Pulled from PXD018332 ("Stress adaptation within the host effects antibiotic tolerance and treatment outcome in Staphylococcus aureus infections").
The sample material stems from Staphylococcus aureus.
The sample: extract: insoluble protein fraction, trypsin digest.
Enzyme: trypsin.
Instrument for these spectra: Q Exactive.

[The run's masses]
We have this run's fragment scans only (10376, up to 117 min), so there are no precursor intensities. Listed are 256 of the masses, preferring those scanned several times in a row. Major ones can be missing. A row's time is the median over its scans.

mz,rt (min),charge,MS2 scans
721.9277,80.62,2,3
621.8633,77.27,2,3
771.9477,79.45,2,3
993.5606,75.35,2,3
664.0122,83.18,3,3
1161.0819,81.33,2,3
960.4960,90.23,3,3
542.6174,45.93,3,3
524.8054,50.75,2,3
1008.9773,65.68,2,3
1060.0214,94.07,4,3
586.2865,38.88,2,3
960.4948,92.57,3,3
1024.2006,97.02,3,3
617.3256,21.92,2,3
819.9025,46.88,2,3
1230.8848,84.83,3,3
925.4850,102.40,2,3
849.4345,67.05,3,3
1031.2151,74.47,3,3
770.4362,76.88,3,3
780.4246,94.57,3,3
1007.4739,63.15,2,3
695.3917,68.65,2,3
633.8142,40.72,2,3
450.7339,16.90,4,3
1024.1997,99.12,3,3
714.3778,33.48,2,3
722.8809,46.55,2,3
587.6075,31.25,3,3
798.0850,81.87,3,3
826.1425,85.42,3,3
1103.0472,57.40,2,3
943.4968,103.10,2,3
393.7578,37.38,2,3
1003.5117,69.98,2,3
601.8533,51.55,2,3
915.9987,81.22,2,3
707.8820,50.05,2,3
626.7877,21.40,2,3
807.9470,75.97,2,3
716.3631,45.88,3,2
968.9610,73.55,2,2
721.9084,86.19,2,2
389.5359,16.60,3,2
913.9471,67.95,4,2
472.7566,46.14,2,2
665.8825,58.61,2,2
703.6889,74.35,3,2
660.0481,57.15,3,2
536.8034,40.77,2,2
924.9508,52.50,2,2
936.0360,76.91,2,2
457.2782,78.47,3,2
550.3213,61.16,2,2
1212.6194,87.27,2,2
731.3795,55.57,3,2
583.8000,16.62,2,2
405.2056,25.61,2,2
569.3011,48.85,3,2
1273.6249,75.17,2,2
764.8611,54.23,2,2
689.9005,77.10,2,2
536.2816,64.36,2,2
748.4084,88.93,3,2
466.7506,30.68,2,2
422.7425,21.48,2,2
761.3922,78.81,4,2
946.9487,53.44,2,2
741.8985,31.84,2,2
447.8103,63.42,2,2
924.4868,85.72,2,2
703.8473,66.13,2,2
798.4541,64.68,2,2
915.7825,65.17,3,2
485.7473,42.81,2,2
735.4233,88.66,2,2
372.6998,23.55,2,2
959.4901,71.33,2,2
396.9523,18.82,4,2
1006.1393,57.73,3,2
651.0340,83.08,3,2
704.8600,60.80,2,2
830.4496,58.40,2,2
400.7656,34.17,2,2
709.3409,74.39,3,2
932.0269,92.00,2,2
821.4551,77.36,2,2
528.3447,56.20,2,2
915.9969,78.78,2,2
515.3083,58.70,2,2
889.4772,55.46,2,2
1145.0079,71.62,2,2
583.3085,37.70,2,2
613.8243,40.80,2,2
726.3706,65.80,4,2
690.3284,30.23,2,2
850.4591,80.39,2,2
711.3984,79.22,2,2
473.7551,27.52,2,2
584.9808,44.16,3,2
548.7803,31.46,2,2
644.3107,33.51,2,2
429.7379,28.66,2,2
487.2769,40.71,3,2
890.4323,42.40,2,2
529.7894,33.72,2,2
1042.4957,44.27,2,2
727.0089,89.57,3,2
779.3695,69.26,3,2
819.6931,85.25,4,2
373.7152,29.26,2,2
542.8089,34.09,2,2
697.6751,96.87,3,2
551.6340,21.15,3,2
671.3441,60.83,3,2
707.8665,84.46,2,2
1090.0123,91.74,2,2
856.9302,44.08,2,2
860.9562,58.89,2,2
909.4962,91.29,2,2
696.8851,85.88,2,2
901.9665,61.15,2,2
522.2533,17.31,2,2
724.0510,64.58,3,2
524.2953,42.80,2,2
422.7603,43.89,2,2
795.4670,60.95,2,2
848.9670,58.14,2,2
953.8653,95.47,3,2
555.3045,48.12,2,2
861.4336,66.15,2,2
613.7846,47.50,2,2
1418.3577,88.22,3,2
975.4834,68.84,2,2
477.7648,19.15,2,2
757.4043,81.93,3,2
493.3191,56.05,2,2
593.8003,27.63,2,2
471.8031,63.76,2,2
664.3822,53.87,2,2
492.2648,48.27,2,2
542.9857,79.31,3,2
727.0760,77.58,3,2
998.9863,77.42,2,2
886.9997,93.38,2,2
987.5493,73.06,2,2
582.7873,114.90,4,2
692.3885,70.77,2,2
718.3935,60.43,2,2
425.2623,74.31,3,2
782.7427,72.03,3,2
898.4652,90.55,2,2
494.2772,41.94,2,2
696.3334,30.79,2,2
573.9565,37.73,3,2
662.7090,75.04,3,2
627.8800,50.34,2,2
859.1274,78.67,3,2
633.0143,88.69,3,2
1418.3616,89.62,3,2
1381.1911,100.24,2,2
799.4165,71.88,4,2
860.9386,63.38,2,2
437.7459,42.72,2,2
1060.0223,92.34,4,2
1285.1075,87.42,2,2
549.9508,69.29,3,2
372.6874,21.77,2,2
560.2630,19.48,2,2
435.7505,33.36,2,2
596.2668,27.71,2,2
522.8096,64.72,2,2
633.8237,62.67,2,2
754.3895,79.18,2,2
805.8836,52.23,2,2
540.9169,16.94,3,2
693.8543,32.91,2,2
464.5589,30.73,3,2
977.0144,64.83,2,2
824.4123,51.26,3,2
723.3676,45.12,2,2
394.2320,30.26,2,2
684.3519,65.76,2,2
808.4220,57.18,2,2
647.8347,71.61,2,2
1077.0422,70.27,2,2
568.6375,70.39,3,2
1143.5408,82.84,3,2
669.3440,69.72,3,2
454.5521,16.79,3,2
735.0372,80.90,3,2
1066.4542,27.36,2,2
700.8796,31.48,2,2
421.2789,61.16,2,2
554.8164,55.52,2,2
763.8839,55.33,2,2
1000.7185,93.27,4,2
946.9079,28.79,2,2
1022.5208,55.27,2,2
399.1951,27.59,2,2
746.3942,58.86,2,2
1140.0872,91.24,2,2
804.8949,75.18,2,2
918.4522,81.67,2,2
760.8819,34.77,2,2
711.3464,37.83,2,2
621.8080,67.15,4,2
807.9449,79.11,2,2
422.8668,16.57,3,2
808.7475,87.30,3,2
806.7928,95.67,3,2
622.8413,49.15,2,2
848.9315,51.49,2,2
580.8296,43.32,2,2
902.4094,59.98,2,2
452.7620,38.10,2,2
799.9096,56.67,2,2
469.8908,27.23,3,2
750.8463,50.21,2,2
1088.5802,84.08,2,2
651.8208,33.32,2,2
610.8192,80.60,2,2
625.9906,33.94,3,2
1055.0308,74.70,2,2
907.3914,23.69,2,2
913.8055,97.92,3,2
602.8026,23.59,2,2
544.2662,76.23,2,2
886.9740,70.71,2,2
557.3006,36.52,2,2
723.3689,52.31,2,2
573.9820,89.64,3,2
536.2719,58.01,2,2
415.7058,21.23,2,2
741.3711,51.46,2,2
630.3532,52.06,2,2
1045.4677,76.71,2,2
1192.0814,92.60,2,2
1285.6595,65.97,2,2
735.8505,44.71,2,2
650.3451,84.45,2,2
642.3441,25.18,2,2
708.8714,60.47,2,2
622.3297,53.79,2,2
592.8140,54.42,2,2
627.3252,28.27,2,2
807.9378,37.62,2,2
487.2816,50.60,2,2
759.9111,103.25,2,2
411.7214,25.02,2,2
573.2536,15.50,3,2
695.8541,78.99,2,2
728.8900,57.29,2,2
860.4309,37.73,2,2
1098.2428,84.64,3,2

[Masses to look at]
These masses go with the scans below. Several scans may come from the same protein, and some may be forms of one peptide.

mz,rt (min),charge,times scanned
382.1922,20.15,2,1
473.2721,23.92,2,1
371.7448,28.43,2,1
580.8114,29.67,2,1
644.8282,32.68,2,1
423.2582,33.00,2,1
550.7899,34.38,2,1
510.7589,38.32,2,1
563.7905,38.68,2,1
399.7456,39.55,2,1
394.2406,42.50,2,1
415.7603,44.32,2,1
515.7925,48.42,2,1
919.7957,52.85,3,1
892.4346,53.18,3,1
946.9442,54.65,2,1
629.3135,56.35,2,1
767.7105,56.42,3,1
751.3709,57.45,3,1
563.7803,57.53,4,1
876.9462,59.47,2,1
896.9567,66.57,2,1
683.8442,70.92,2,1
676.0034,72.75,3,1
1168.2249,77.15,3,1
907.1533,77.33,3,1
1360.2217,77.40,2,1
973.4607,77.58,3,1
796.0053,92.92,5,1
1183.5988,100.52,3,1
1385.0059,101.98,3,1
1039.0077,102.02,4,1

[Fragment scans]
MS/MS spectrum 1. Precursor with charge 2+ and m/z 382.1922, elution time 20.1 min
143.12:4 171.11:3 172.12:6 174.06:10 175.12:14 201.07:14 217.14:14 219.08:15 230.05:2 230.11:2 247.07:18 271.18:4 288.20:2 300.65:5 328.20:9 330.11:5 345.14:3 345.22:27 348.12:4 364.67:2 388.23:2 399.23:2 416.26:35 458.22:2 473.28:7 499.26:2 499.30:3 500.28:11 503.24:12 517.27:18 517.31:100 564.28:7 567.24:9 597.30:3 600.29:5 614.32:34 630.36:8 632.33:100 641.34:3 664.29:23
Leading candidate: MDTAGIR
Estimated probability: 99%
Could also be: none found
From: ATP-dependent protease ATPase subunit HslU (hslU, P63796)
Ions assigned: 175.12 y1; 288.20 y2; 345.22 y3; 416.26 y4; 517.31 y5; 632.33 y6; 247.07 b2; 348.12 b3; 271.18 y2-NH3; 328.20 y3-NH3; 399.23 y4-NH3; 499.30 y5-H2O; 500.28 y5-NH3; 614.32 y6-H2O; 330.11 b3-H2O; 219.08 a2; 143.12 int GI-CO; 171.11 int GI; 230.11 int TAG; 345.14 int DTAG

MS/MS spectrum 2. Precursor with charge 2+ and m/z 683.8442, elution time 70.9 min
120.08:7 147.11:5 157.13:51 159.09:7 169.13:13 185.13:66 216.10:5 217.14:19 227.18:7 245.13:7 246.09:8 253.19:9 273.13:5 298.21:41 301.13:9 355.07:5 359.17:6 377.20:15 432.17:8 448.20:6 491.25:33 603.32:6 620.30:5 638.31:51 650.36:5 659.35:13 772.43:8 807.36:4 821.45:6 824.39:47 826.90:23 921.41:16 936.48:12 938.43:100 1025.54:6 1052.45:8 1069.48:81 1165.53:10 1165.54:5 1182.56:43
Leading candidate: ALLMNWFNTEK
Estimated probability: 99%
Could also be: none found
From: GTP cyclohydrolase 1 type 2 homolog (ACR79_01085, A0A0D6HKX3)
Ions assigned: 147.11 y1; 377.20 y3; 491.25 y4; 638.31 y5; 824.39 y6; 938.43 y7; 1069.48 y8; 1182.56 y9; 185.13 b2; 298.21 b3; 620.30 y5-H2O; 807.36 y6-NH3; 921.41 y7-NH3; 1052.45 y8-NH3; 1165.54 y9-NH3; 157.13 a2; 216.10 int NT; 217.14 int LM-CO; 227.18 int LL; 245.13 int LM; 246.09 int MN; 273.13 int NW-CO; 301.13 int NW; 359.17 int LMN; 432.17 int MNW; 448.20 int NWF; 120.08 immonium F; 159.09 immonium W

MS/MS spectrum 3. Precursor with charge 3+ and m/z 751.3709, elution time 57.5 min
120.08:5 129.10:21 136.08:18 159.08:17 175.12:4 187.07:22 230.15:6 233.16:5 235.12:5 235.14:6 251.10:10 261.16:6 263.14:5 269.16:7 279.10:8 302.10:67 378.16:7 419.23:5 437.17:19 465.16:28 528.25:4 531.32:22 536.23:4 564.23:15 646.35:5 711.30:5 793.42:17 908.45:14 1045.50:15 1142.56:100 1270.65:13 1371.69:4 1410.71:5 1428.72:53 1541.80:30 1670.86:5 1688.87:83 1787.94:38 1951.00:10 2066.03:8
Leading candidate: DADYVFLGTKPHDFDALATR
Estimated probability: 99%
Could also be: none found
From: Pyrroline-5-carboxylate reductase (proC, Q99TZ0)
Ions assigned: 175.12 y1; 531.32 y5; 646.35 y6; 793.42 y7; 908.45 y8; 1045.50 y9; 1142.56 y10; 1270.65 y11; 1371.69 y12; 1428.72 y13; 1541.80 y14; 1688.87 y15; 1787.94 y16; 1951.00 y17; 2066.03 y18; 187.07 b2; 302.10 b3; 465.16 b4; 564.23 b5; 711.30 b6; 1410.71 y13-H2O; 1670.86 y15-H2O; 159.08 a2; 437.17 a4; 536.23 a5; 230.15 int TK; 233.16 int FL-CO; 235.12 int PH; 235.14 int YV-CO; 251.10 int DY-CO; 261.16 int FL; 263.14 int YV; 279.10 int DY; 378.16 int DYV; 419.23 int FLGT; 120.08 immonium F; 136.08 immonium Y

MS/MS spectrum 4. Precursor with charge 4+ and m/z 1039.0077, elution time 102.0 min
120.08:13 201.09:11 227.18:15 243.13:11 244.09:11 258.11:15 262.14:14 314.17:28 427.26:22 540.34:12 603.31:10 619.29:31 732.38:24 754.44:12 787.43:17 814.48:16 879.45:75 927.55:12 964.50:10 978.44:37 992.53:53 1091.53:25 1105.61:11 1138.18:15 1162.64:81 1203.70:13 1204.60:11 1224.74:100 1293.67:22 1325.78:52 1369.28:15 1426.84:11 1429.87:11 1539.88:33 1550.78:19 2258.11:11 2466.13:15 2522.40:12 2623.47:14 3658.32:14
Leading candidate: ILADSYADELIDQESANQEALELAEQMGIIFIDEIDK
Estimated probability: 90%
Could also be: none found
From: ATP-dependent protease ATPase subunit HslU (hslU, P63796)
Ions assigned: 262.14 y2; 619.29 y5; 732.38 y6; 879.45 y7; 992.53 y8; 1105.61 y9; 1162.64 y10; 1293.67 y11; 1550.78 y13; 227.18 b2; 978.44 b9; 1091.53 b10; 201.09 int EA; 243.13 int EL; 244.09 int DQ; 258.11 int QE; 314.17 int EAL; 427.26 int ALEL; 120.08 immonium F

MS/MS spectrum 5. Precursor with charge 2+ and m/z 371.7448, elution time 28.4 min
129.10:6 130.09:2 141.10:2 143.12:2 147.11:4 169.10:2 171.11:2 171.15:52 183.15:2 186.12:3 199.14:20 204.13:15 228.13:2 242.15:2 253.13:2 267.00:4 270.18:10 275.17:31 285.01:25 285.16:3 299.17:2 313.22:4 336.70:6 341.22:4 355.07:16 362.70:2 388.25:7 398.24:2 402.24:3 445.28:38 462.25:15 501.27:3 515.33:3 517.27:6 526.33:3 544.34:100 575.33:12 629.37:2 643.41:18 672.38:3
Leading candidate: VVVGIAGK
Estimated probability: 99%
Could also be: none found
From: Mannitol-specific phosphotransferase enzyme IIA component (mtlF, P0A0D7)
Ions assigned: 147.11 y1; 204.13 y2; 275.17 y3; 388.25 y4; 445.28 y5; 544.34 y6; 643.41 y7; 199.14 b2; 129.10 y1-H2O; 130.09 y1-NH3; 186.12 y2-H2O; 171.15 a2; 143.12 int GI-CO; 171.11 int GI; 242.15 int GIA; 270.18 int VGI; 299.17 int GIAG; 341.22 int VGIA

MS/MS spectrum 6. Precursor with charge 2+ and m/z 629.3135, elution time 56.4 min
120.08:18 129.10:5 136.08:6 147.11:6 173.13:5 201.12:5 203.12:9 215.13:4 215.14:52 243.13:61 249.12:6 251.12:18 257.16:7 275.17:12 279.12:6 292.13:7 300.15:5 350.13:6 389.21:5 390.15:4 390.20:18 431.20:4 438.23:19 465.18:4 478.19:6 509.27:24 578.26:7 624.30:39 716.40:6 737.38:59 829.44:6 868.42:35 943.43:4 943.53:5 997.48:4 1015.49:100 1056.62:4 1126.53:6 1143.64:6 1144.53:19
Leading candidate: IEFMIDAYQK
Estimated probability: 99%
Could also be: none found
From: GTP cyclohydrolase 1 type 2 homolog (ACR79_01085, A0A0D6HKX3)
Ions assigned: 147.11 y1; 275.17 y2; 438.23 y3; 509.27 y4; 624.30 y5; 737.38 y6; 868.42 y7; 1015.49 y8; 1144.53 y9; 243.13 b2; 390.20 b3; 129.10 y1-H2O; 257.16 y2-H2O; 997.48 y8-H2O; 1126.53 y9-H2O; 215.14 a2; 251.12 int FM-CO; 279.12 int FM; 292.13 int YQ; 300.15 int IDA; 350.13 int DAY; 431.20 int MIDA; 478.19 int DAYQ; 120.08 immonium F; 136.08 immonium Y

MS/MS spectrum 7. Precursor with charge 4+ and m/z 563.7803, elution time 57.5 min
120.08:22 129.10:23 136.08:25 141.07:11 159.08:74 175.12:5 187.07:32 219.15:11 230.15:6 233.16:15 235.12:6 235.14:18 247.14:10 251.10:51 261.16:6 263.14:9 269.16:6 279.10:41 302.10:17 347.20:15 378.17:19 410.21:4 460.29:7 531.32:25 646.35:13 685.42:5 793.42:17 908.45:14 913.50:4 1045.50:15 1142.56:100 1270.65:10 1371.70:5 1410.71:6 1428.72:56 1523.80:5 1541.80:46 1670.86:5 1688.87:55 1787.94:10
Same neutral mass as scan 3, at another charge and at about the same time. Recurring here: that scan's y9, y10, y11, y12, y13, y14, y15 and y16.
Leading candidate: DADYVFLGTKPHDFDALATR
Estimated probability: 99%
Could also be: none found
From: Pyrroline-5-carboxylate reductase (proC, Q99TZ0)
Ions assigned: 175.12 y1; 347.20 y3; 460.29 y4; 531.32 y5; 646.35 y6; 793.42 y7; 908.45 y8; 1045.50 y9; 1142.56 y10; 1270.65 y11; 1371.70 y12; 1428.72 y13; 1541.80 y14; 1688.87 y15; 1787.94 y16; 187.07 b2; 302.10 b3; 1410.71 y13-H2O; 1523.80 y14-H2O; 1670.86 y15-H2O; 159.08 a2; 219.15 int VF-CO; 230.15 int TK; 233.16 int FL-CO; 235.12 int PH; 235.14 int YV-CO; 247.14 int VF; 251.10 int DY-CO; 261.16 int FL; 263.14 int YV; 279.10 int DY; 378.17 int DYV; 410.21 int YVF; 120.08 immonium F; 136.08 immonium Y

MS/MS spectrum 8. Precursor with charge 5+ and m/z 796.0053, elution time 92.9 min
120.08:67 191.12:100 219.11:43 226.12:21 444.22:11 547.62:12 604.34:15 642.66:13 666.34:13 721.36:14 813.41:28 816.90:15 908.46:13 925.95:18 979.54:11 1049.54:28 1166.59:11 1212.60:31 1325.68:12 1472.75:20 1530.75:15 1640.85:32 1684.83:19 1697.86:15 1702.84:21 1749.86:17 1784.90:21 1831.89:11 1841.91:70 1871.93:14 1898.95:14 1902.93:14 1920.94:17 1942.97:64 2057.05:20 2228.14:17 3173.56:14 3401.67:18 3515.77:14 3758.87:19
Leading candidate: AFGSVIEVSEDHLHQVTAITGSGPAFLYHVFEQYVK
Estimated probability: 90%
Could also be: none found
From: Pyrroline-5-carboxylate reductase (proC, Q99TZ0)
Ions assigned: 666.34 y5; 813.41 y6; 1049.54 y8; 1212.60 y9; 1325.68 y10; 1472.75 y11; 1640.85 y13; 547.62 y13+++; 1697.86 y14; 1784.90 y15; 1841.91 y16; 1942.97 y17; 2228.14 y20; 3173.56 y28; 3401.67 y30; 219.11 b2; 1920.94 b18; 444.22 b5-H2O; 1831.89 b17-H2O; 1902.93 b18-H2O; 191.12 a2; 226.12 int GPA; 120.08 immonium F

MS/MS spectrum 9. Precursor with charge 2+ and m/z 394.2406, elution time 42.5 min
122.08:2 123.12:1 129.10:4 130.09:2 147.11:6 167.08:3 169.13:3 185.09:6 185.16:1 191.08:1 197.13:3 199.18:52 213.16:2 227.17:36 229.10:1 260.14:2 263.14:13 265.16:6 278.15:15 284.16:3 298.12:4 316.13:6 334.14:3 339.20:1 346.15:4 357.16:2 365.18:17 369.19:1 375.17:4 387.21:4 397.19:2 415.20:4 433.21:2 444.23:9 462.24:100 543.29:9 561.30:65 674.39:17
Leading candidate: LLVPSMK
Estimated probability: 99%
Could also be: none found
From: ATP-dependent protease ATPase subunit HslU (hslU, P63796)
Ions assigned: 147.11 y1; 278.15 y2; 365.18 y3; 462.24 y4; 561.30 y5; 674.39 y6; 227.17 b2; 129.10 y1-H2O; 130.09 y1-NH3; 260.14 y2-H2O; 444.23 y4-H2O; 543.29 y5-H2O; 199.18 a2; 167.08 int PS-H2O; 169.13 int VP-CO; 185.09 int PS; 185.16 int LV-CO; 197.13 int VP; 213.16 int LV; 284.16 int VPS; 298.12 int PSM-H2O; 316.13 int PSM; 415.20 int VPSM

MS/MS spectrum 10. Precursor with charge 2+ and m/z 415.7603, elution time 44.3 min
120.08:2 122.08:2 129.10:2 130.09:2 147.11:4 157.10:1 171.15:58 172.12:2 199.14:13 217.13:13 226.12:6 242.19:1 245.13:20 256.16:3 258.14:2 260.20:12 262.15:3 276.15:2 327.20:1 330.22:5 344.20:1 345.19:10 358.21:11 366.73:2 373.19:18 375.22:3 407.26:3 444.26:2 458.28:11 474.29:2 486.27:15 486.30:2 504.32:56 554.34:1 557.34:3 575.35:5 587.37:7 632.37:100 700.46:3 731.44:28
Leading candidate: VVGAPFIK
Estimated probability: 99%
Could also be: none found
From: ATP-dependent protease ATPase subunit HslU (hslU, P63796)
Ions assigned: 147.11 y1; 260.20 y2; 407.26 y3; 504.32 y4; 575.35 y5; 632.37 y6; 731.44 y7; 199.14 b2; 256.16 b3; 327.20 b4; 129.10 y1-H2O; 130.09 y1-NH3; 242.19 y2-H2O; 486.30 y4-H2O; 171.15 a2; 157.10 int VG; 217.13 int PF-CO; 226.12 int GAP; 245.13 int PF; 358.21 int PFI; 373.19 int GAPF; 120.08 immonium F
Probably mixed in: MLLVVEK, 2+, precursor 416.25. Ions: 276.15 y2; 375.22 y3; 474.29 y4; 587.37 y5; 700.46 y6

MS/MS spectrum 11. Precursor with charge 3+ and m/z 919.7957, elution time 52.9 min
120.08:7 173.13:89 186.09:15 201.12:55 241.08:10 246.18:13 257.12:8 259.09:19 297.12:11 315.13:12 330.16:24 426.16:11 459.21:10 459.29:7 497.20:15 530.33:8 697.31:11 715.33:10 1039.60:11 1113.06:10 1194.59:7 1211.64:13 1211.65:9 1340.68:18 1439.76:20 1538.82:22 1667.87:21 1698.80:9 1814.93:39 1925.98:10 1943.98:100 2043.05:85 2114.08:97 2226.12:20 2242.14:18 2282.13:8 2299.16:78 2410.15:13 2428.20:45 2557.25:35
Leading candidate: SLEEGQAVEFEVVEGDRGPQAANVVK
Estimated probability: 99%
Could also be: none found
From: Cold shock protein CspA (cspA, Q7A2R8)
Ions assigned: 246.18 y2; 173.13 y3++; 459.29 y4; 530.33 y5; 1039.60 y10; 1211.65 y12; 1340.68 y13; 1439.76 y14; 1538.82 y15; 1667.87 y16; 1814.93 y17; 1943.98 y18; 2043.05 y19; 2114.08 y20; 2242.14 y21; 2299.16 y22; 2428.20 y23; 2557.25 y24; 201.12 b2; 330.16 b3; 459.21 b4; 715.33 b7; 1925.98 y18-H2O; 1113.06 y21-NH3++; 2282.13 y22-NH3; 697.31 b7-H2O; 186.09 int GQ; 241.08 int EE-H2O; 257.12 int GQA; 259.09 int EE; 297.12 int EGQ-H2O; 315.13 int EGQ; 120.08 immonium F

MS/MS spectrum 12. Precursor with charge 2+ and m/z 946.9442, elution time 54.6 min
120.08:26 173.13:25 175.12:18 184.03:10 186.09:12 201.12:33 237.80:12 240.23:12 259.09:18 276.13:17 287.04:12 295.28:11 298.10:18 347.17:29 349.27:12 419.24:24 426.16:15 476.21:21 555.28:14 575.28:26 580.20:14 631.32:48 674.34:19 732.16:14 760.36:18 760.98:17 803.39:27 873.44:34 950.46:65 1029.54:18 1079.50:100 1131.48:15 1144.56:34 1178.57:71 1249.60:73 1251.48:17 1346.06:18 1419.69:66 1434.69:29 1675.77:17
Compared with scan 11, this peptide measures about 864.49 Da lighter. Shared peaks include that scan's b2. Shifted by that mass: scan 11's y12 to 347.17 (y3 here), y14 to 575.28 (y5 here), y15 to 674.34 (y6 here), y16 to 803.39 (y7 here), y17 to 950.46 (y8 here).
Leading candidate: SLEEGQAVEFEVVEGDR
Estimated probability: 99%
Could also be: none found
From: Cold shock protein CspA (cspA, Q7A2R8)
Ions assigned: 175.12 y1; 347.17 y3; 476.21 y4; 575.28 y5; 674.34 y6; 803.39 y7; 950.46 y8; 1079.50 y9; 1178.57 y10; 1249.60 y11; 1434.69 y13; 201.12 b2; 173.13 a2; 186.09 int GQ; 259.09 int EE; 120.08 immonium F

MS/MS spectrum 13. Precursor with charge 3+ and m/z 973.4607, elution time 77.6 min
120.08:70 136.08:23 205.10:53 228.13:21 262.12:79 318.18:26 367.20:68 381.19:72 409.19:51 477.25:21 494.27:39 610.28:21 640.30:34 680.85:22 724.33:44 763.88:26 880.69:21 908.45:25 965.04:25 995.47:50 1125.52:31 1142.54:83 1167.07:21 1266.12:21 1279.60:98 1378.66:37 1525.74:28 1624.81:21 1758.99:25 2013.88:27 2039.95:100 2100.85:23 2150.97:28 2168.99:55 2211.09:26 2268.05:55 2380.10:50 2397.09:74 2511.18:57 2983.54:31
Leading candidate: GFGFIEVEGENDVFVHFSAINQDGYK
Estimated probability: 99%
Could also be: none found
From: Cold shock protein CspA (cspA, Q7A2R8)
Ions assigned: 367.20 y3; 610.28 y5; 724.33 y6; 908.45 y8; 995.47 y9; 1142.54 y10; 1279.60 y11; 640.30 y11++; 1378.66 y12; 1525.74 y13; 1624.81 y14; 2039.95 y18; 2168.99 y19; 2268.05 y20; 2397.09 y21; 205.10 b2; 262.12 b3; 409.19 b4; 1125.52 y10-NH3; 2150.97 y19-H2O; 2380.10 y21-NH3; 381.19 a4; 228.13 int IN; 318.18 int GFI; 120.08 immonium F; 136.08 immonium Y

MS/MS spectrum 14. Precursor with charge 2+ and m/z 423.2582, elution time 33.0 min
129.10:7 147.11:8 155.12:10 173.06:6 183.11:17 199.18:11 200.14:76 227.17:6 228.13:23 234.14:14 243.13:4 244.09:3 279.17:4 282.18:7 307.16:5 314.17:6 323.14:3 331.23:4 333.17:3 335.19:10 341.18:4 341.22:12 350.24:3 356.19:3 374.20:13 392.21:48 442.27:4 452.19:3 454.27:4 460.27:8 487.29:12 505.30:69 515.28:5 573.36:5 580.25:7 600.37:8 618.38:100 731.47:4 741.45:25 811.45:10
Leading candidate: NLIIGTSK
Estimated probability: 99%
Could also be: none found
From: Pyrroline-5-carboxylate reductase (proC, Q99TZ0)
Ions assigned: 147.11 y1; 234.14 y2; 335.19 y3; 392.21 y4; 505.30 y5; 618.38 y6; 731.47 y7; 228.13 b2; 341.22 b3; 129.10 y1-H2O; 374.20 y4-H2O; 487.29 y5-H2O; 600.37 y6-H2O; 200.14 a2; 199.18 int LI-CO; 227.17 int LI
Probably mixed in: ANHEQIIEAIK, 3+, precursor 422.57. Ions: 323.14 b3; 331.23 y3; 452.19 b4; 460.27 y4; 573.36 y5; 580.25 b5

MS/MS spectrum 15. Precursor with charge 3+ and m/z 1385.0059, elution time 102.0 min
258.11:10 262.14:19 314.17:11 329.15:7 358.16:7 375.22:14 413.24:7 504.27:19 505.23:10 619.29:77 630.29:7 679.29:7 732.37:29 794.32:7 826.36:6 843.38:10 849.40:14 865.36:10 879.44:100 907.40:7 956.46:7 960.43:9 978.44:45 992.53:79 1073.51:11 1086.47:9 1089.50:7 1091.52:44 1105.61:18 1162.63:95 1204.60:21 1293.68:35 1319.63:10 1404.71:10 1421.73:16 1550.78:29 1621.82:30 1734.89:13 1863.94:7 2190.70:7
The same neutral mass as scan 4, in a different charge state and at about the same time. The peaks in common include scan 4's y5, y6, y7, y8, y9, y10, y11 and y13.
Leading candidate: ILADSYADELIDQESANQEALELAEQMGIIFIDEIDK
Estimated probability: 99%
Could also be: none found
From: ATP-dependent protease ATPase subunit HslU (hslU, P63796)
Ions assigned: 262.14 y2; 375.22 y3; 504.27 y4; 619.29 y5; 732.37 y6; 879.44 y7; 992.53 y8; 1105.61 y9; 1162.63 y10; 1293.68 y11; 1421.73 y12; 1550.78 y13; 1621.82 y14; 1734.89 y15; 1863.94 y16; 413.24 b4; 849.40 b8; 978.44 b9; 1091.52 b10; 1204.60 b11; 1319.63 b12; 1404.71 y12-NH3; 960.43 b9-H2O; 1073.51 b10-H2O; 258.11 int QE; 314.17 int EAL; 329.15 int QEA; 358.16 int DEL; 505.23 int FIDE

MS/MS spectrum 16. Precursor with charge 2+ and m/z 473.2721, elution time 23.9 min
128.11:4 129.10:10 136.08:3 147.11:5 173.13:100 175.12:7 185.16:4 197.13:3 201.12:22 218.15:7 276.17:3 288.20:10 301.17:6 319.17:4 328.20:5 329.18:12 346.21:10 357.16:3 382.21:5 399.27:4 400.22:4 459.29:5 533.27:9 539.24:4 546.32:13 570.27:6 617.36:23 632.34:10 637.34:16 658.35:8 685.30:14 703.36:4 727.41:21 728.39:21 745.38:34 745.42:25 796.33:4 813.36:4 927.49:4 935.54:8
Leading candidate: SIQASIQAK
Estimated probability: 99%
Could also be: none found
From: 4-hydroxy-tetrahydrodipicolinate synthase (dapA, A0A2C9TIR1)
Ions assigned: 147.11 y1; 218.15 y2; 346.21 y3; 459.29 y4; 546.32 y5; 617.36 y6; 745.42 y7; 201.12 b2; 329.18 b3; 400.22 b4; 728.39 b7; 129.10 y1-H2O; 328.20 y3-H2O; 727.41 y7-H2O; 382.21 b4-H2O; 173.13 a2

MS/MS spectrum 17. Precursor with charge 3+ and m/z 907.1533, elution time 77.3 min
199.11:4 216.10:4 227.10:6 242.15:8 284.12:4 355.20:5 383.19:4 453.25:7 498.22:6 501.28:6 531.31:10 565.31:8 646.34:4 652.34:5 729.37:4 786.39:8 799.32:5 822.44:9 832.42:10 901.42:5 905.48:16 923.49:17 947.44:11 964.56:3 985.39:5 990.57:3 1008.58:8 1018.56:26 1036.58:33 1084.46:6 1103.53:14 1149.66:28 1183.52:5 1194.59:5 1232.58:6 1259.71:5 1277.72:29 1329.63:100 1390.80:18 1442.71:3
Leading candidate: TNVIHSGLTLLQIPEGVDWDGEVVK
Estimated probability: 90%
Could also be: none found
From: Mannitol-specific phosphotransferase enzyme IIA component (mtlF, P0A0D7)
Ions assigned: 531.31 y5; 646.34 y6; 832.42 y7; 947.44 y8; 1103.53 y10; 1232.58 y11; 1329.63 y12; 1442.71 y13; 216.10 b2; 565.31 b5; 652.34 b6; 822.44 b8; 923.49 b9; 1036.58 b10; 1149.66 b11; 1277.72 b12; 1390.80 b13; 905.48 b9-H2O; 453.25 b9-H2O++; 1018.56 b10-H2O; 1259.71 b12-H2O; 1008.58 a10; 199.11 int PE-CO; 227.10 int PE; 242.15 int LQ; 284.12 int PEG; 383.19 int PEGV; 498.22 int PEGVD

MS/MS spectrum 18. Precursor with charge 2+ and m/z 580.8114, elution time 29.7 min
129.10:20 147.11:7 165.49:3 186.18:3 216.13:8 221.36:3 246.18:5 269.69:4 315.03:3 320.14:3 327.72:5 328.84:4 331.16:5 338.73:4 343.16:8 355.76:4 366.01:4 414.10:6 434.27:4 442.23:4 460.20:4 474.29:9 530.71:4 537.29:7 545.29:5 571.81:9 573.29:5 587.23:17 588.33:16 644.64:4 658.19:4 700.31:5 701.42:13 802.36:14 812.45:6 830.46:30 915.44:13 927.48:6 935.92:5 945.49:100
Leading candidate: SKDEINDLVK
Estimated probability: 99%
Could also be: none found
From: Pyrroline-5-carboxylate reductase (proC, Q99TZ0)
Ions assigned: 147.11 y1; 246.18 y2; 474.29 y4; 588.33 y5; 701.42 y6; 830.46 y7; 945.49 y8; 537.29 y9++; 216.13 b2; 331.16 b3; 460.20 b4; 573.29 b5; 802.36 b7; 915.44 b8; 129.10 y1-H2O; 812.45 y7-H2O; 927.48 y8-H2O; 545.29 a5; 571.81 precursor-H2O++; 343.16 int IND; 442.23 int NDLV

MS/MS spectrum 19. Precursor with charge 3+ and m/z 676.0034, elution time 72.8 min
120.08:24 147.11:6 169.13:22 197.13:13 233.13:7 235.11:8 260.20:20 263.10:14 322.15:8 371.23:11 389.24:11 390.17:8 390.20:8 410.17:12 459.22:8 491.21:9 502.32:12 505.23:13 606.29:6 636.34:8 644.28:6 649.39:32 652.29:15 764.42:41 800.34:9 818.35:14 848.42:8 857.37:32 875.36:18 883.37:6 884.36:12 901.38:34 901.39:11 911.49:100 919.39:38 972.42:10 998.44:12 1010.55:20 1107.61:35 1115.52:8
Leading candidate: QYHPYETPVFDFIEIK
Estimated probability: 99%
Could also be: none found
From: GTP cyclohydrolase 1 type 2 homolog (ACR79_01085, A0A0D6HKX3)
Ions assigned: 147.11 y1; 260.20 y2; 389.24 y3; 502.32 y4; 649.39 y5; 764.42 y6; 911.49 y7; 1010.55 y8; 1107.61 y9; 818.35 b6; 919.39 b7; 1115.52 b9; 371.23 y3-H2O; 800.34 b6-H2O; 901.38 b7-H2O; 998.44 b8-H2O; 169.13 int PV-CO; 197.13 int PV; 235.11 int FD-CO; 263.10 int FD; 390.17 int PYE; 390.20 int FIE; 410.17 int FDF; 459.22 int PVFD; 491.21 int PYET; 505.23 int DFIE; 606.29 int PVFDF; 120.08 immonium F

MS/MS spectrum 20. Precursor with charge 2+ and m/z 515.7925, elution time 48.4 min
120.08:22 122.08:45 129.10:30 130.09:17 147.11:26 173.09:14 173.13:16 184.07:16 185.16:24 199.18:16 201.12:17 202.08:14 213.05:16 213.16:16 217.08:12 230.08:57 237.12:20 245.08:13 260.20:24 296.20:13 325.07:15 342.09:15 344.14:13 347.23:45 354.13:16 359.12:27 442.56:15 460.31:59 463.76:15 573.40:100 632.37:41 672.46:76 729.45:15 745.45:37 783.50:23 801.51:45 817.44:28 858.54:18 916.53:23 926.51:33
Leading candidate: NDEVLLSIK
Estimated probability: 99%
Could also be: none found
From: ATP-binding cassette domain-containing protein (G6Y33_09300, A0A6G4Z828)
Ions assigned: 147.11 y1; 260.20 y2; 347.23 y3; 460.31 y4; 573.40 y5; 672.46 y6; 801.51 y7; 916.53 y8; 230.08 b2; 359.12 b3; 129.10 y1-H2O; 130.09 y1-NH3; 783.50 y7-H2O; 213.05 b2-NH3; 342.09 b3-NH3; 202.08 a2; 173.13 int LS-CO; 185.16 int VL-CO; 201.12 int LS; 213.16 int VL; 217.08 int DE-CO; 245.08 int DE; 344.14 int DEV

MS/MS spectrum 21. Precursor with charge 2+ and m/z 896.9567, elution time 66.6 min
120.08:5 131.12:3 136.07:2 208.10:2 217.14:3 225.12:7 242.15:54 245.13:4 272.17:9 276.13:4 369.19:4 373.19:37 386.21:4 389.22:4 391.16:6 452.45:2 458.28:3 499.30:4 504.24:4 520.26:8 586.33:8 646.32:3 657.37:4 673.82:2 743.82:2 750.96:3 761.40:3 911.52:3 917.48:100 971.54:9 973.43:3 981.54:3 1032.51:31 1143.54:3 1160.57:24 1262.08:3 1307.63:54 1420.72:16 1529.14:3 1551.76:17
Leading candidate: IQMIFQDPYASLNPR
Estimated probability: 99%
Could also be: none found
From: ATP-binding cassette domain-containing protein (G6Y33_09300, A0A6G4Z828)
Ions assigned: 272.17 y2; 386.21 y3; 499.30 y4; 586.33 y5; 657.37 y6; 917.48 y8; 1032.51 y9; 1160.57 y10; 1307.63 y11; 1420.72 y12; 1551.76 y13; 242.15 b2; 373.19 b3; 761.40 b6; 369.19 y3-NH3; 1143.54 y10-NH3; 225.12 b2-NH3; 217.14 int MI-CO; 245.13 int MI; 276.13 int FQ; 389.22 int IFQ; 391.16 int FQD; 504.24 int IFQD; 520.26 int QMIF; 646.32 int PYASLN; 120.08 immonium F; 136.07 immonium Y

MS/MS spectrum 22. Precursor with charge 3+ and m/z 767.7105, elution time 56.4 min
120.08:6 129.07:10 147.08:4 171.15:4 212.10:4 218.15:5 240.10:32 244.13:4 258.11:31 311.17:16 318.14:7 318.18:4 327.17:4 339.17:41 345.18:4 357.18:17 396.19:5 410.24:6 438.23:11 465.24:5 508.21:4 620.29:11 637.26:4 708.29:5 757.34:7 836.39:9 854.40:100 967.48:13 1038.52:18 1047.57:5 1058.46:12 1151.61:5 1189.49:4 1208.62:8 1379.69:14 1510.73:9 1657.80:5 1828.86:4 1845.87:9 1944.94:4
Leading candidate: EQVVSTFMGNGLAIPHGTDEAK
Estimated probability: 99%
Could also be: none found
From: Mannitol-specific phosphotransferase enzyme IIA component (mtlF, P0A0D7)
Ions assigned: 218.15 y2; 620.29 y6; 757.34 y7; 854.40 y8; 967.48 y9; 1038.52 y10; 1151.61 y11; 1208.62 y12; 1379.69 y14; 1510.73 y15; 1657.80 y16; 1845.87 y18; 1944.94 y19; 258.11 b2; 357.18 b3; 836.39 y8-H2O; 1828.86 y18-NH3; 240.10 b2-H2O; 339.17 b3-H2O; 438.23 b4-H2O; 508.21 int PHGTD; 637.26 int PHGTDE; 120.08 immonium F

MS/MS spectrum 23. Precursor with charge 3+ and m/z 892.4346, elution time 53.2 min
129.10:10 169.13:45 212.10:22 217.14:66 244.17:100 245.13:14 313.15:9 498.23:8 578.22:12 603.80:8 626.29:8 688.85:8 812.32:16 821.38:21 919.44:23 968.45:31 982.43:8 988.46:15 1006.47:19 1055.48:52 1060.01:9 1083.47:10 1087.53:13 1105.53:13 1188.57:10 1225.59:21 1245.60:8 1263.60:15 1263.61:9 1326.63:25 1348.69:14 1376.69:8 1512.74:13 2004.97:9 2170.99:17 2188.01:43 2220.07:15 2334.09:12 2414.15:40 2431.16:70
Leading candidate: IMPNTNAQVGHSVTGISFSNNFDPK
Estimated probability: 99%
Could also be: none found
From: Pyrroline-5-carboxylate reductase (proC, Q99TZ0)
Ions assigned: 244.17 y2; 821.38 y7; 968.45 y8; 1055.48 y9; 1225.59 y11; 1326.63 y12; 1512.74 y14; 2004.97 y19; 1060.01 y20++; 2220.07 y21; 2334.09 y22; 2431.16 y23; 245.13 b2; 129.10 y1-H2O; 217.14 a2; 212.10 int PN; 313.15 int PNT; 498.23 int PNTNA; 626.29 int PNTNAQ

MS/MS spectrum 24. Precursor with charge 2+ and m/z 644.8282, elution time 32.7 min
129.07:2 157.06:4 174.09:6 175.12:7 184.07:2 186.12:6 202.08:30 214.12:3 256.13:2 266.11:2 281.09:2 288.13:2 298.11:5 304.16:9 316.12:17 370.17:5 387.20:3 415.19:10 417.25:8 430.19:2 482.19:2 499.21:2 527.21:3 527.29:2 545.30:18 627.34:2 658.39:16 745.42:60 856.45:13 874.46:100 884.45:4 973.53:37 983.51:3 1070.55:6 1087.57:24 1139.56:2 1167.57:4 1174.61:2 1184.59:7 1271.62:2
Leading candidate: NSNVESIQIER
Estimated probability: 99%
Could also be: none found
From: Chromosome (Plasmid) partitioning protein ParB (noc, A0A0D1FYD1)
Ions assigned: 175.12 y1; 304.16 y2; 417.25 y3; 545.30 y4; 658.39 y5; 745.42 y6; 874.46 y7; 973.53 y8; 1087.57 y9; 1174.61 y10; 202.08 b2; 316.12 b3; 415.19 b4; 527.29 y4-H2O; 856.45 y7-H2O; 1070.55 y9-NH3; 184.07 b2-H2O; 298.11 b3-H2O; 527.21 b5-NH3; 174.09 a2; 288.13 a3; 387.20 a4; 186.12 int NV-CO; 214.12 int NV; 430.19 int SNVE

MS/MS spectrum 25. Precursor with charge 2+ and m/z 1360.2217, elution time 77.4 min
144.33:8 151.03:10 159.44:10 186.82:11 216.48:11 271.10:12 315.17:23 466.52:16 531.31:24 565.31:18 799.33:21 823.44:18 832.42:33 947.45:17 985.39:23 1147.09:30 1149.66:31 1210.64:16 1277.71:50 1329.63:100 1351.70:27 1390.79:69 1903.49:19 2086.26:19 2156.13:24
The same neutral mass as scan 17, at another charge and at about the same time. Recurring here: scan 17's b5, b11, b12, b13, y5, y7, y8 and y12.
Leading candidate: TNVIHSGLTLLQIPEGVDWDGEVVK
Estimated probability: 90%
Could also be: none found
From: Mannitol-specific phosphotransferase enzyme IIA component (mtlF, P0A0D7)
Ions assigned: 531.31 y5; 832.42 y7; 947.45 y8; 1329.63 y12; 315.17 b3; 565.31 b5; 1149.66 b11; 1277.71 b12; 1390.79 b13; 1351.70 precursor-NH3++

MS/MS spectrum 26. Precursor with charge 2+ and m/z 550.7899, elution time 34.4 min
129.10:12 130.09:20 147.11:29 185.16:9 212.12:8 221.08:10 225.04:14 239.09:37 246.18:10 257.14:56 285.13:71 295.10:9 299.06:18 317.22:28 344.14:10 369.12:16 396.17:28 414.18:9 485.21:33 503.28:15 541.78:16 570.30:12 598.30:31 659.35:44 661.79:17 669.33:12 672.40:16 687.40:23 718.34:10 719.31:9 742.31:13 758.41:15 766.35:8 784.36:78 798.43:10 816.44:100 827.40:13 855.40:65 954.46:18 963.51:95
Leading candidate: HFEAIADAVK
Estimated probability: 99%
Could also be: none found
From: 4-hydroxy-tetrahydrodipicolinate synthase (dapA, A0A2C9TIR1)
Ions assigned: 147.11 y1; 246.18 y2; 317.22 y3; 503.28 y5; 687.40 y7; 816.44 y8; 963.51 y9; 285.13 b2; 414.18 b3; 485.21 b4; 598.30 b5; 669.33 b6; 784.36 b7; 855.40 b8; 954.46 b9; 129.10 y1-H2O; 130.09 y1-NH3; 798.43 y8-H2O; 396.17 b3-H2O; 766.35 b7-H2O; 257.14 a2; 570.30 a5; 827.40 a8; 541.78 precursor-H2O++

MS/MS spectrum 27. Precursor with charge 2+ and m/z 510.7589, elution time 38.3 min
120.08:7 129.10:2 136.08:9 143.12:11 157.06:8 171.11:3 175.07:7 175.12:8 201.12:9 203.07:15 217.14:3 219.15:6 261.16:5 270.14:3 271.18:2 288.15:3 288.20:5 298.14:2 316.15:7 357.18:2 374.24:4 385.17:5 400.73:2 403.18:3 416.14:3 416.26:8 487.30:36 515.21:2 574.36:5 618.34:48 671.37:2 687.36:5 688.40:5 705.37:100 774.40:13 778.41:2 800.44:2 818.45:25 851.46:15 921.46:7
Leading candidate: SDLSMAQLR
Estimated probability: 99%
Could also be: none found
From: Pyrroline-5-carboxylate reductase (proC, Q99TZ0)
Ions assigned: 175.12 y1; 288.20 y2; 416.26 y3; 487.30 y4; 618.34 y5; 705.37 y6; 818.45 y7; 203.07 b2; 316.15 b3; 403.18 b4; 271.18 y2-NH3; 687.36 y6-H2O; 800.44 y7-H2O; 400.73 y7-H2O++; 298.14 b3-H2O; 385.17 b4-H2O; 175.07 a2; 288.15 a3; 201.12 int LS

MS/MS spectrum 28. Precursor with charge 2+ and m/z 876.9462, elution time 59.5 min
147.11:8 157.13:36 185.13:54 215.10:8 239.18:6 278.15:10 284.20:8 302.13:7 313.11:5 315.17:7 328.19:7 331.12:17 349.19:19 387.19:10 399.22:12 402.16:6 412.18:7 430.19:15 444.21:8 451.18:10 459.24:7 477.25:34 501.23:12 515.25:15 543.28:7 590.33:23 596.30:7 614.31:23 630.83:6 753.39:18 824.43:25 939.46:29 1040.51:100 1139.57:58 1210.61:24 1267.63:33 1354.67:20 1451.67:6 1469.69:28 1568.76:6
Leading candidate: ALVDSGAVTDAYIQAMK
Estimated probability: 99%
Could also be: none found
From: Mannitol-specific phosphotransferase enzyme IIA component (mtlF, P0A0D7)
Ions assigned: 147.11 y1; 278.15 y2; 349.19 y3; 477.25 y4; 590.33 y5; 753.39 y6; 824.43 y7; 939.46 y8; 1040.51 y9; 1139.57 y10; 1210.61 y11; 1267.63 y12; 1354.67 y13; 1469.69 y14; 1568.76 y15; 185.13 b2; 284.20 b3; 399.22 b4; 543.28 b6; 614.31 b7; 459.24 y4-H2O; 1451.67 y14-H2O; 596.30 b7-H2O; 157.13 a2; 215.10 int VD; 302.13 int VDS; 315.17 int SGAV; 328.19 int LVD; 331.12 int DSGA; 387.19 int AVTD; 451.18 int TDAY

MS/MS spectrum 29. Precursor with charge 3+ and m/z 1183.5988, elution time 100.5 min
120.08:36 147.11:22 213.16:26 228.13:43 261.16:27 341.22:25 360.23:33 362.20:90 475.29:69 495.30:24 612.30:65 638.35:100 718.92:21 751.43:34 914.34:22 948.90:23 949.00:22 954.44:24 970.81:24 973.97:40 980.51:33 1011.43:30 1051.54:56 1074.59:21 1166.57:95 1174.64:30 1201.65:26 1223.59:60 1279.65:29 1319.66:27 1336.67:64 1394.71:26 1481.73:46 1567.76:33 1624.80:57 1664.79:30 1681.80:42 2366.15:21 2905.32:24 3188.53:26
Leading candidate: LVFYGAGNMAQAIFTGIINSSNLDANDIYLTNK
Estimated probability: 99%
Could also be: none found
From: Pyrroline-5-carboxylate reductase (proC, Q99TZ0)
Ions assigned: 147.11 y1; 261.16 y2; 362.20 y3; 475.29 y4; 638.35 y5; 751.43 y6; 980.51 y8; 1051.54 y9; 1166.57 y10; 1279.65 y11; 1567.76 y14; 1681.80 y15; 213.16 b2; 360.23 b3; 1223.59 b12; 1336.67 b13; 1664.79 y15-NH3; 228.13 int IN; 341.22 int IIN; 120.08 immonium F

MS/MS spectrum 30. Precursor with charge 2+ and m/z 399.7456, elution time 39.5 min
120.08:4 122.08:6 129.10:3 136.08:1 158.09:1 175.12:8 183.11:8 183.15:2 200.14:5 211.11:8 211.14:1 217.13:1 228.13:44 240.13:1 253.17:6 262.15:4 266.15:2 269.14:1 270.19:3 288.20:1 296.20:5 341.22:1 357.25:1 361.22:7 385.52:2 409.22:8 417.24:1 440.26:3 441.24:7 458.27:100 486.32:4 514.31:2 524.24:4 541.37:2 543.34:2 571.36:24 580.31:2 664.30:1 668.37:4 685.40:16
Leading candidate: LNIPSVR
Estimated probability: 99%
Could also be: none found
From: GTP cyclohydrolase 1 type 2 homolog (ACR79_01085, A0A0D6HKX3)
Ions assigned: 175.12 y1; 361.22 y3; 458.27 y4; 571.36 y5; 685.40 y6; 228.13 b2; 341.22 b3; 158.09 y1-NH3; 440.26 y4-H2O; 441.24 y4-NH3; 668.37 y6-NH3; 211.11 b2-NH3; 200.14 a2; 183.15 int IP-CO; 211.14 int IP

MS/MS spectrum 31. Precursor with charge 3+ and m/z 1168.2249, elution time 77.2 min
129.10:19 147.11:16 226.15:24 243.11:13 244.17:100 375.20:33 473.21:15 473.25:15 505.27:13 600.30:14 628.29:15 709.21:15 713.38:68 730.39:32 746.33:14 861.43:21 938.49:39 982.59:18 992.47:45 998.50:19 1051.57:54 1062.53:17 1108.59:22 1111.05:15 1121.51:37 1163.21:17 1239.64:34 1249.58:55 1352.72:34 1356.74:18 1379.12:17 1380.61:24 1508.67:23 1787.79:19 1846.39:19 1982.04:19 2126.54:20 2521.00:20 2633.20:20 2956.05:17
Leading candidate: IKVEQDPGALGMLGTNQNQQMQEMMNQLMPK
Estimated probability: 99%
Could also be: none found
From: ATP-dependent protease ATPase subunit HslU (hslU, P63796)
Ions assigned: 147.11 y1; 244.17 y2; 375.20 y3; 730.39 y6; 861.43 y7; 992.47 y8; 1121.51 y9; 1249.58 y10; 1380.61 y11; 1508.67 y12; 713.38 b6; 938.49 b9; 1051.57 b10; 1108.59 b11; 1239.64 b12; 1352.72 b13; 129.10 y1-H2O; 226.15 y2-H2O; 746.33 y12-NH3++; 243.11 int NQ

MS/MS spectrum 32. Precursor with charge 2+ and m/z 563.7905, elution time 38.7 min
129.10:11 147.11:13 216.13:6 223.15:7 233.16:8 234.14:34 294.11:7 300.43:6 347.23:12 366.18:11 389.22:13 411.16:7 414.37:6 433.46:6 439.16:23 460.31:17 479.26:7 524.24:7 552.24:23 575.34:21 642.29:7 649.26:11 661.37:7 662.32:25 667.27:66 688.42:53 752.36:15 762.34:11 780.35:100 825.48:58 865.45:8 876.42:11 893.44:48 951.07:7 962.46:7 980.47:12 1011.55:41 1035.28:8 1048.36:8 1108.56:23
Leading candidate: DGEHLDLLSK
Estimated probability: 99%
Could also be: none found
From: Mannitol-specific phosphotransferase enzyme IIA component (mtlF, P0A0D7)
Ions assigned: 147.11 y1; 234.14 y2; 347.23 y3; 460.31 y4; 575.34 y5; 688.42 y6; 825.48 y7; 1011.55 y9; 439.16 b4; 552.24 b5; 667.27 b6; 780.35 b7; 893.44 b8; 980.47 b9; 129.10 y1-H2O; 216.13 y2-H2O; 649.26 b6-H2O; 762.34 b7-H2O; 962.46 b9-H2O; 411.16 a4; 524.24 a5; 752.36 a7; 366.18 int HLD; 479.26 int HLDL

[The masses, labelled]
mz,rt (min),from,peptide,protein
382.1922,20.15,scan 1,MDTAGIR,hslU
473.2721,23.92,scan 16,SIQASIQAK,dapA
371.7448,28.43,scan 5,VVVGIAGK,mtlF
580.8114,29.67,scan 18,SKDEINDLVK,proC
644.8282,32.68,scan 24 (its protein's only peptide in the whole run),NSNVESIQIER,noc (rests on one peptide)
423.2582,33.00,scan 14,NLIIGTSK,proC
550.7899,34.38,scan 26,HFEAIADAVK,dapA
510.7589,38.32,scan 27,SDLSMAQLR,proC
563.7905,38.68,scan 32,DGEHLDLLSK,mtlF
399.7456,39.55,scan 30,LNIPSVR,GTP cyclohydrolase 1 type 2 homolog (A0A0D6HKX3)
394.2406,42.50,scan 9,LLVPSMK,hslU
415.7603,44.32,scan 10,VVGAPFIK,hslU
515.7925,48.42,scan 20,NDEVLLSIK,ATP-binding cassette domain-containing protein (A0A6G4Z828)
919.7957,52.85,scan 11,SLEEGQAVEFEVVEGDRGPQAANVVK,cspA
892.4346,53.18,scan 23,IMPNTNAQVGHSVTGISFSNNFDPK,proC
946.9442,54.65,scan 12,SLEEGQAVEFEVVEGDR,cspA
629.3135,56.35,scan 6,IEFMIDAYQK,GTP cyclohydrolase 1 type 2 homolog (A0A0D6HKX3)
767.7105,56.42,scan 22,EQVVSTFMGNGLAIPHGTDEAK,mtlF
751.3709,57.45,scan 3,DADYVFLGTKPHDFDALATR,proC
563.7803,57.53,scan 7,DADYVFLGTKPHDFDALATR,proC
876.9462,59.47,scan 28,ALVDSGAVTDAYIQAMK,mtlF
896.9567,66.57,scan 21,IQMIFQDPYASLNPR,ATP-binding cassette domain-containing protein (A0A6G4Z828)
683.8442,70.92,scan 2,ALLMNWFNTEK,GTP cyclohydrolase 1 type 2 homolog (A0A0D6HKX3)
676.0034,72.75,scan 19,QYHPYETPVFDFIEIK,GTP cyclohydrolase 1 type 2 homolog (A0A0D6HKX3)
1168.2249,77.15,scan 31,IKVEQDPGALGMLGTNQNQQMQEMMNQLMPK,hslU
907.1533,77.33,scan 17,TNVIHSGLTLLQIPEGVDWDGEVVK,mtlF
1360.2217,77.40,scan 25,TNVIHSGLTLLQIPEGVDWDGEVVK,mtlF
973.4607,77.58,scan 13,GFGFIEVEGENDVFVHFSAINQDGYK,cspA
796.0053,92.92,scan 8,AFGSVIEVSEDHLHQVTAITGSGPAFLYHVFEQYVK,proC
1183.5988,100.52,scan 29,LVFYGAGNMAQAIFTGIINSSNLDANDIYLTNK,proC
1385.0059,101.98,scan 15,ILADSYADELIDQESANQEALELAEQMGIIFIDEIDK,hslU
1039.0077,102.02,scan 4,ILADSYADELIDQESANQEALELAEQMGIIFIDEIDK,hslU

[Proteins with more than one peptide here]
- Scans 1, 4, 9, 10, 15 and 31: 5 peptides of ATP-dependent protease ATPase subunit HslU (hslU, P63796). These scans cover residues 1-7, 77-84, 138-144, 203-233 and 248-284 of its 467 residues.
- Scans 2, 6, 19 and 30: 4 peptides of GTP cyclohydrolase 1 type 2 homolog (ACR79_01085, A0A0D6HKX3). These scans cover residues 198-207, 216-231, 261-267 and 338-348 of its 366 residues.
- Scans 3, 7, 8, 14, 18, 23, 27 and 29: 7 peptides of Pyrroline-5-carboxylate reductase (proC, Q99TZ0). These scans cover residues 3-35, 62-81, 117-187, 205-212 and 217-225 of its 271 residues.
- Scans 5, 17, 22, 25, 28 and 32: 5 peptides of Mannitol-specific phosphotransferase enzyme IIA component (mtlF, P0A0D7). These scans cover residues 29-45 and 48-112 of its 144 residues.
- Scans 11, 12 and 13: 3 peptides of Cold shock protein CspA (cspA, Q7A2R8). These scans cover residues 14-65 of its 66 residues.
- Scans 16 and 26: 2 peptides of 4-hydroxy-tetrahydrodipicolinate synthase (dapA, A0A2C9TIR1). These scans cover residues 87-95 and 120-129 of its 295 residues.
- Scans 20 and 21: 2 peptides of ATP-binding cassette domain-containing protein (G6Y33_09300, A0A6G4Z828). These scans cover residues 3-11 and 92-106 of its 313 residues.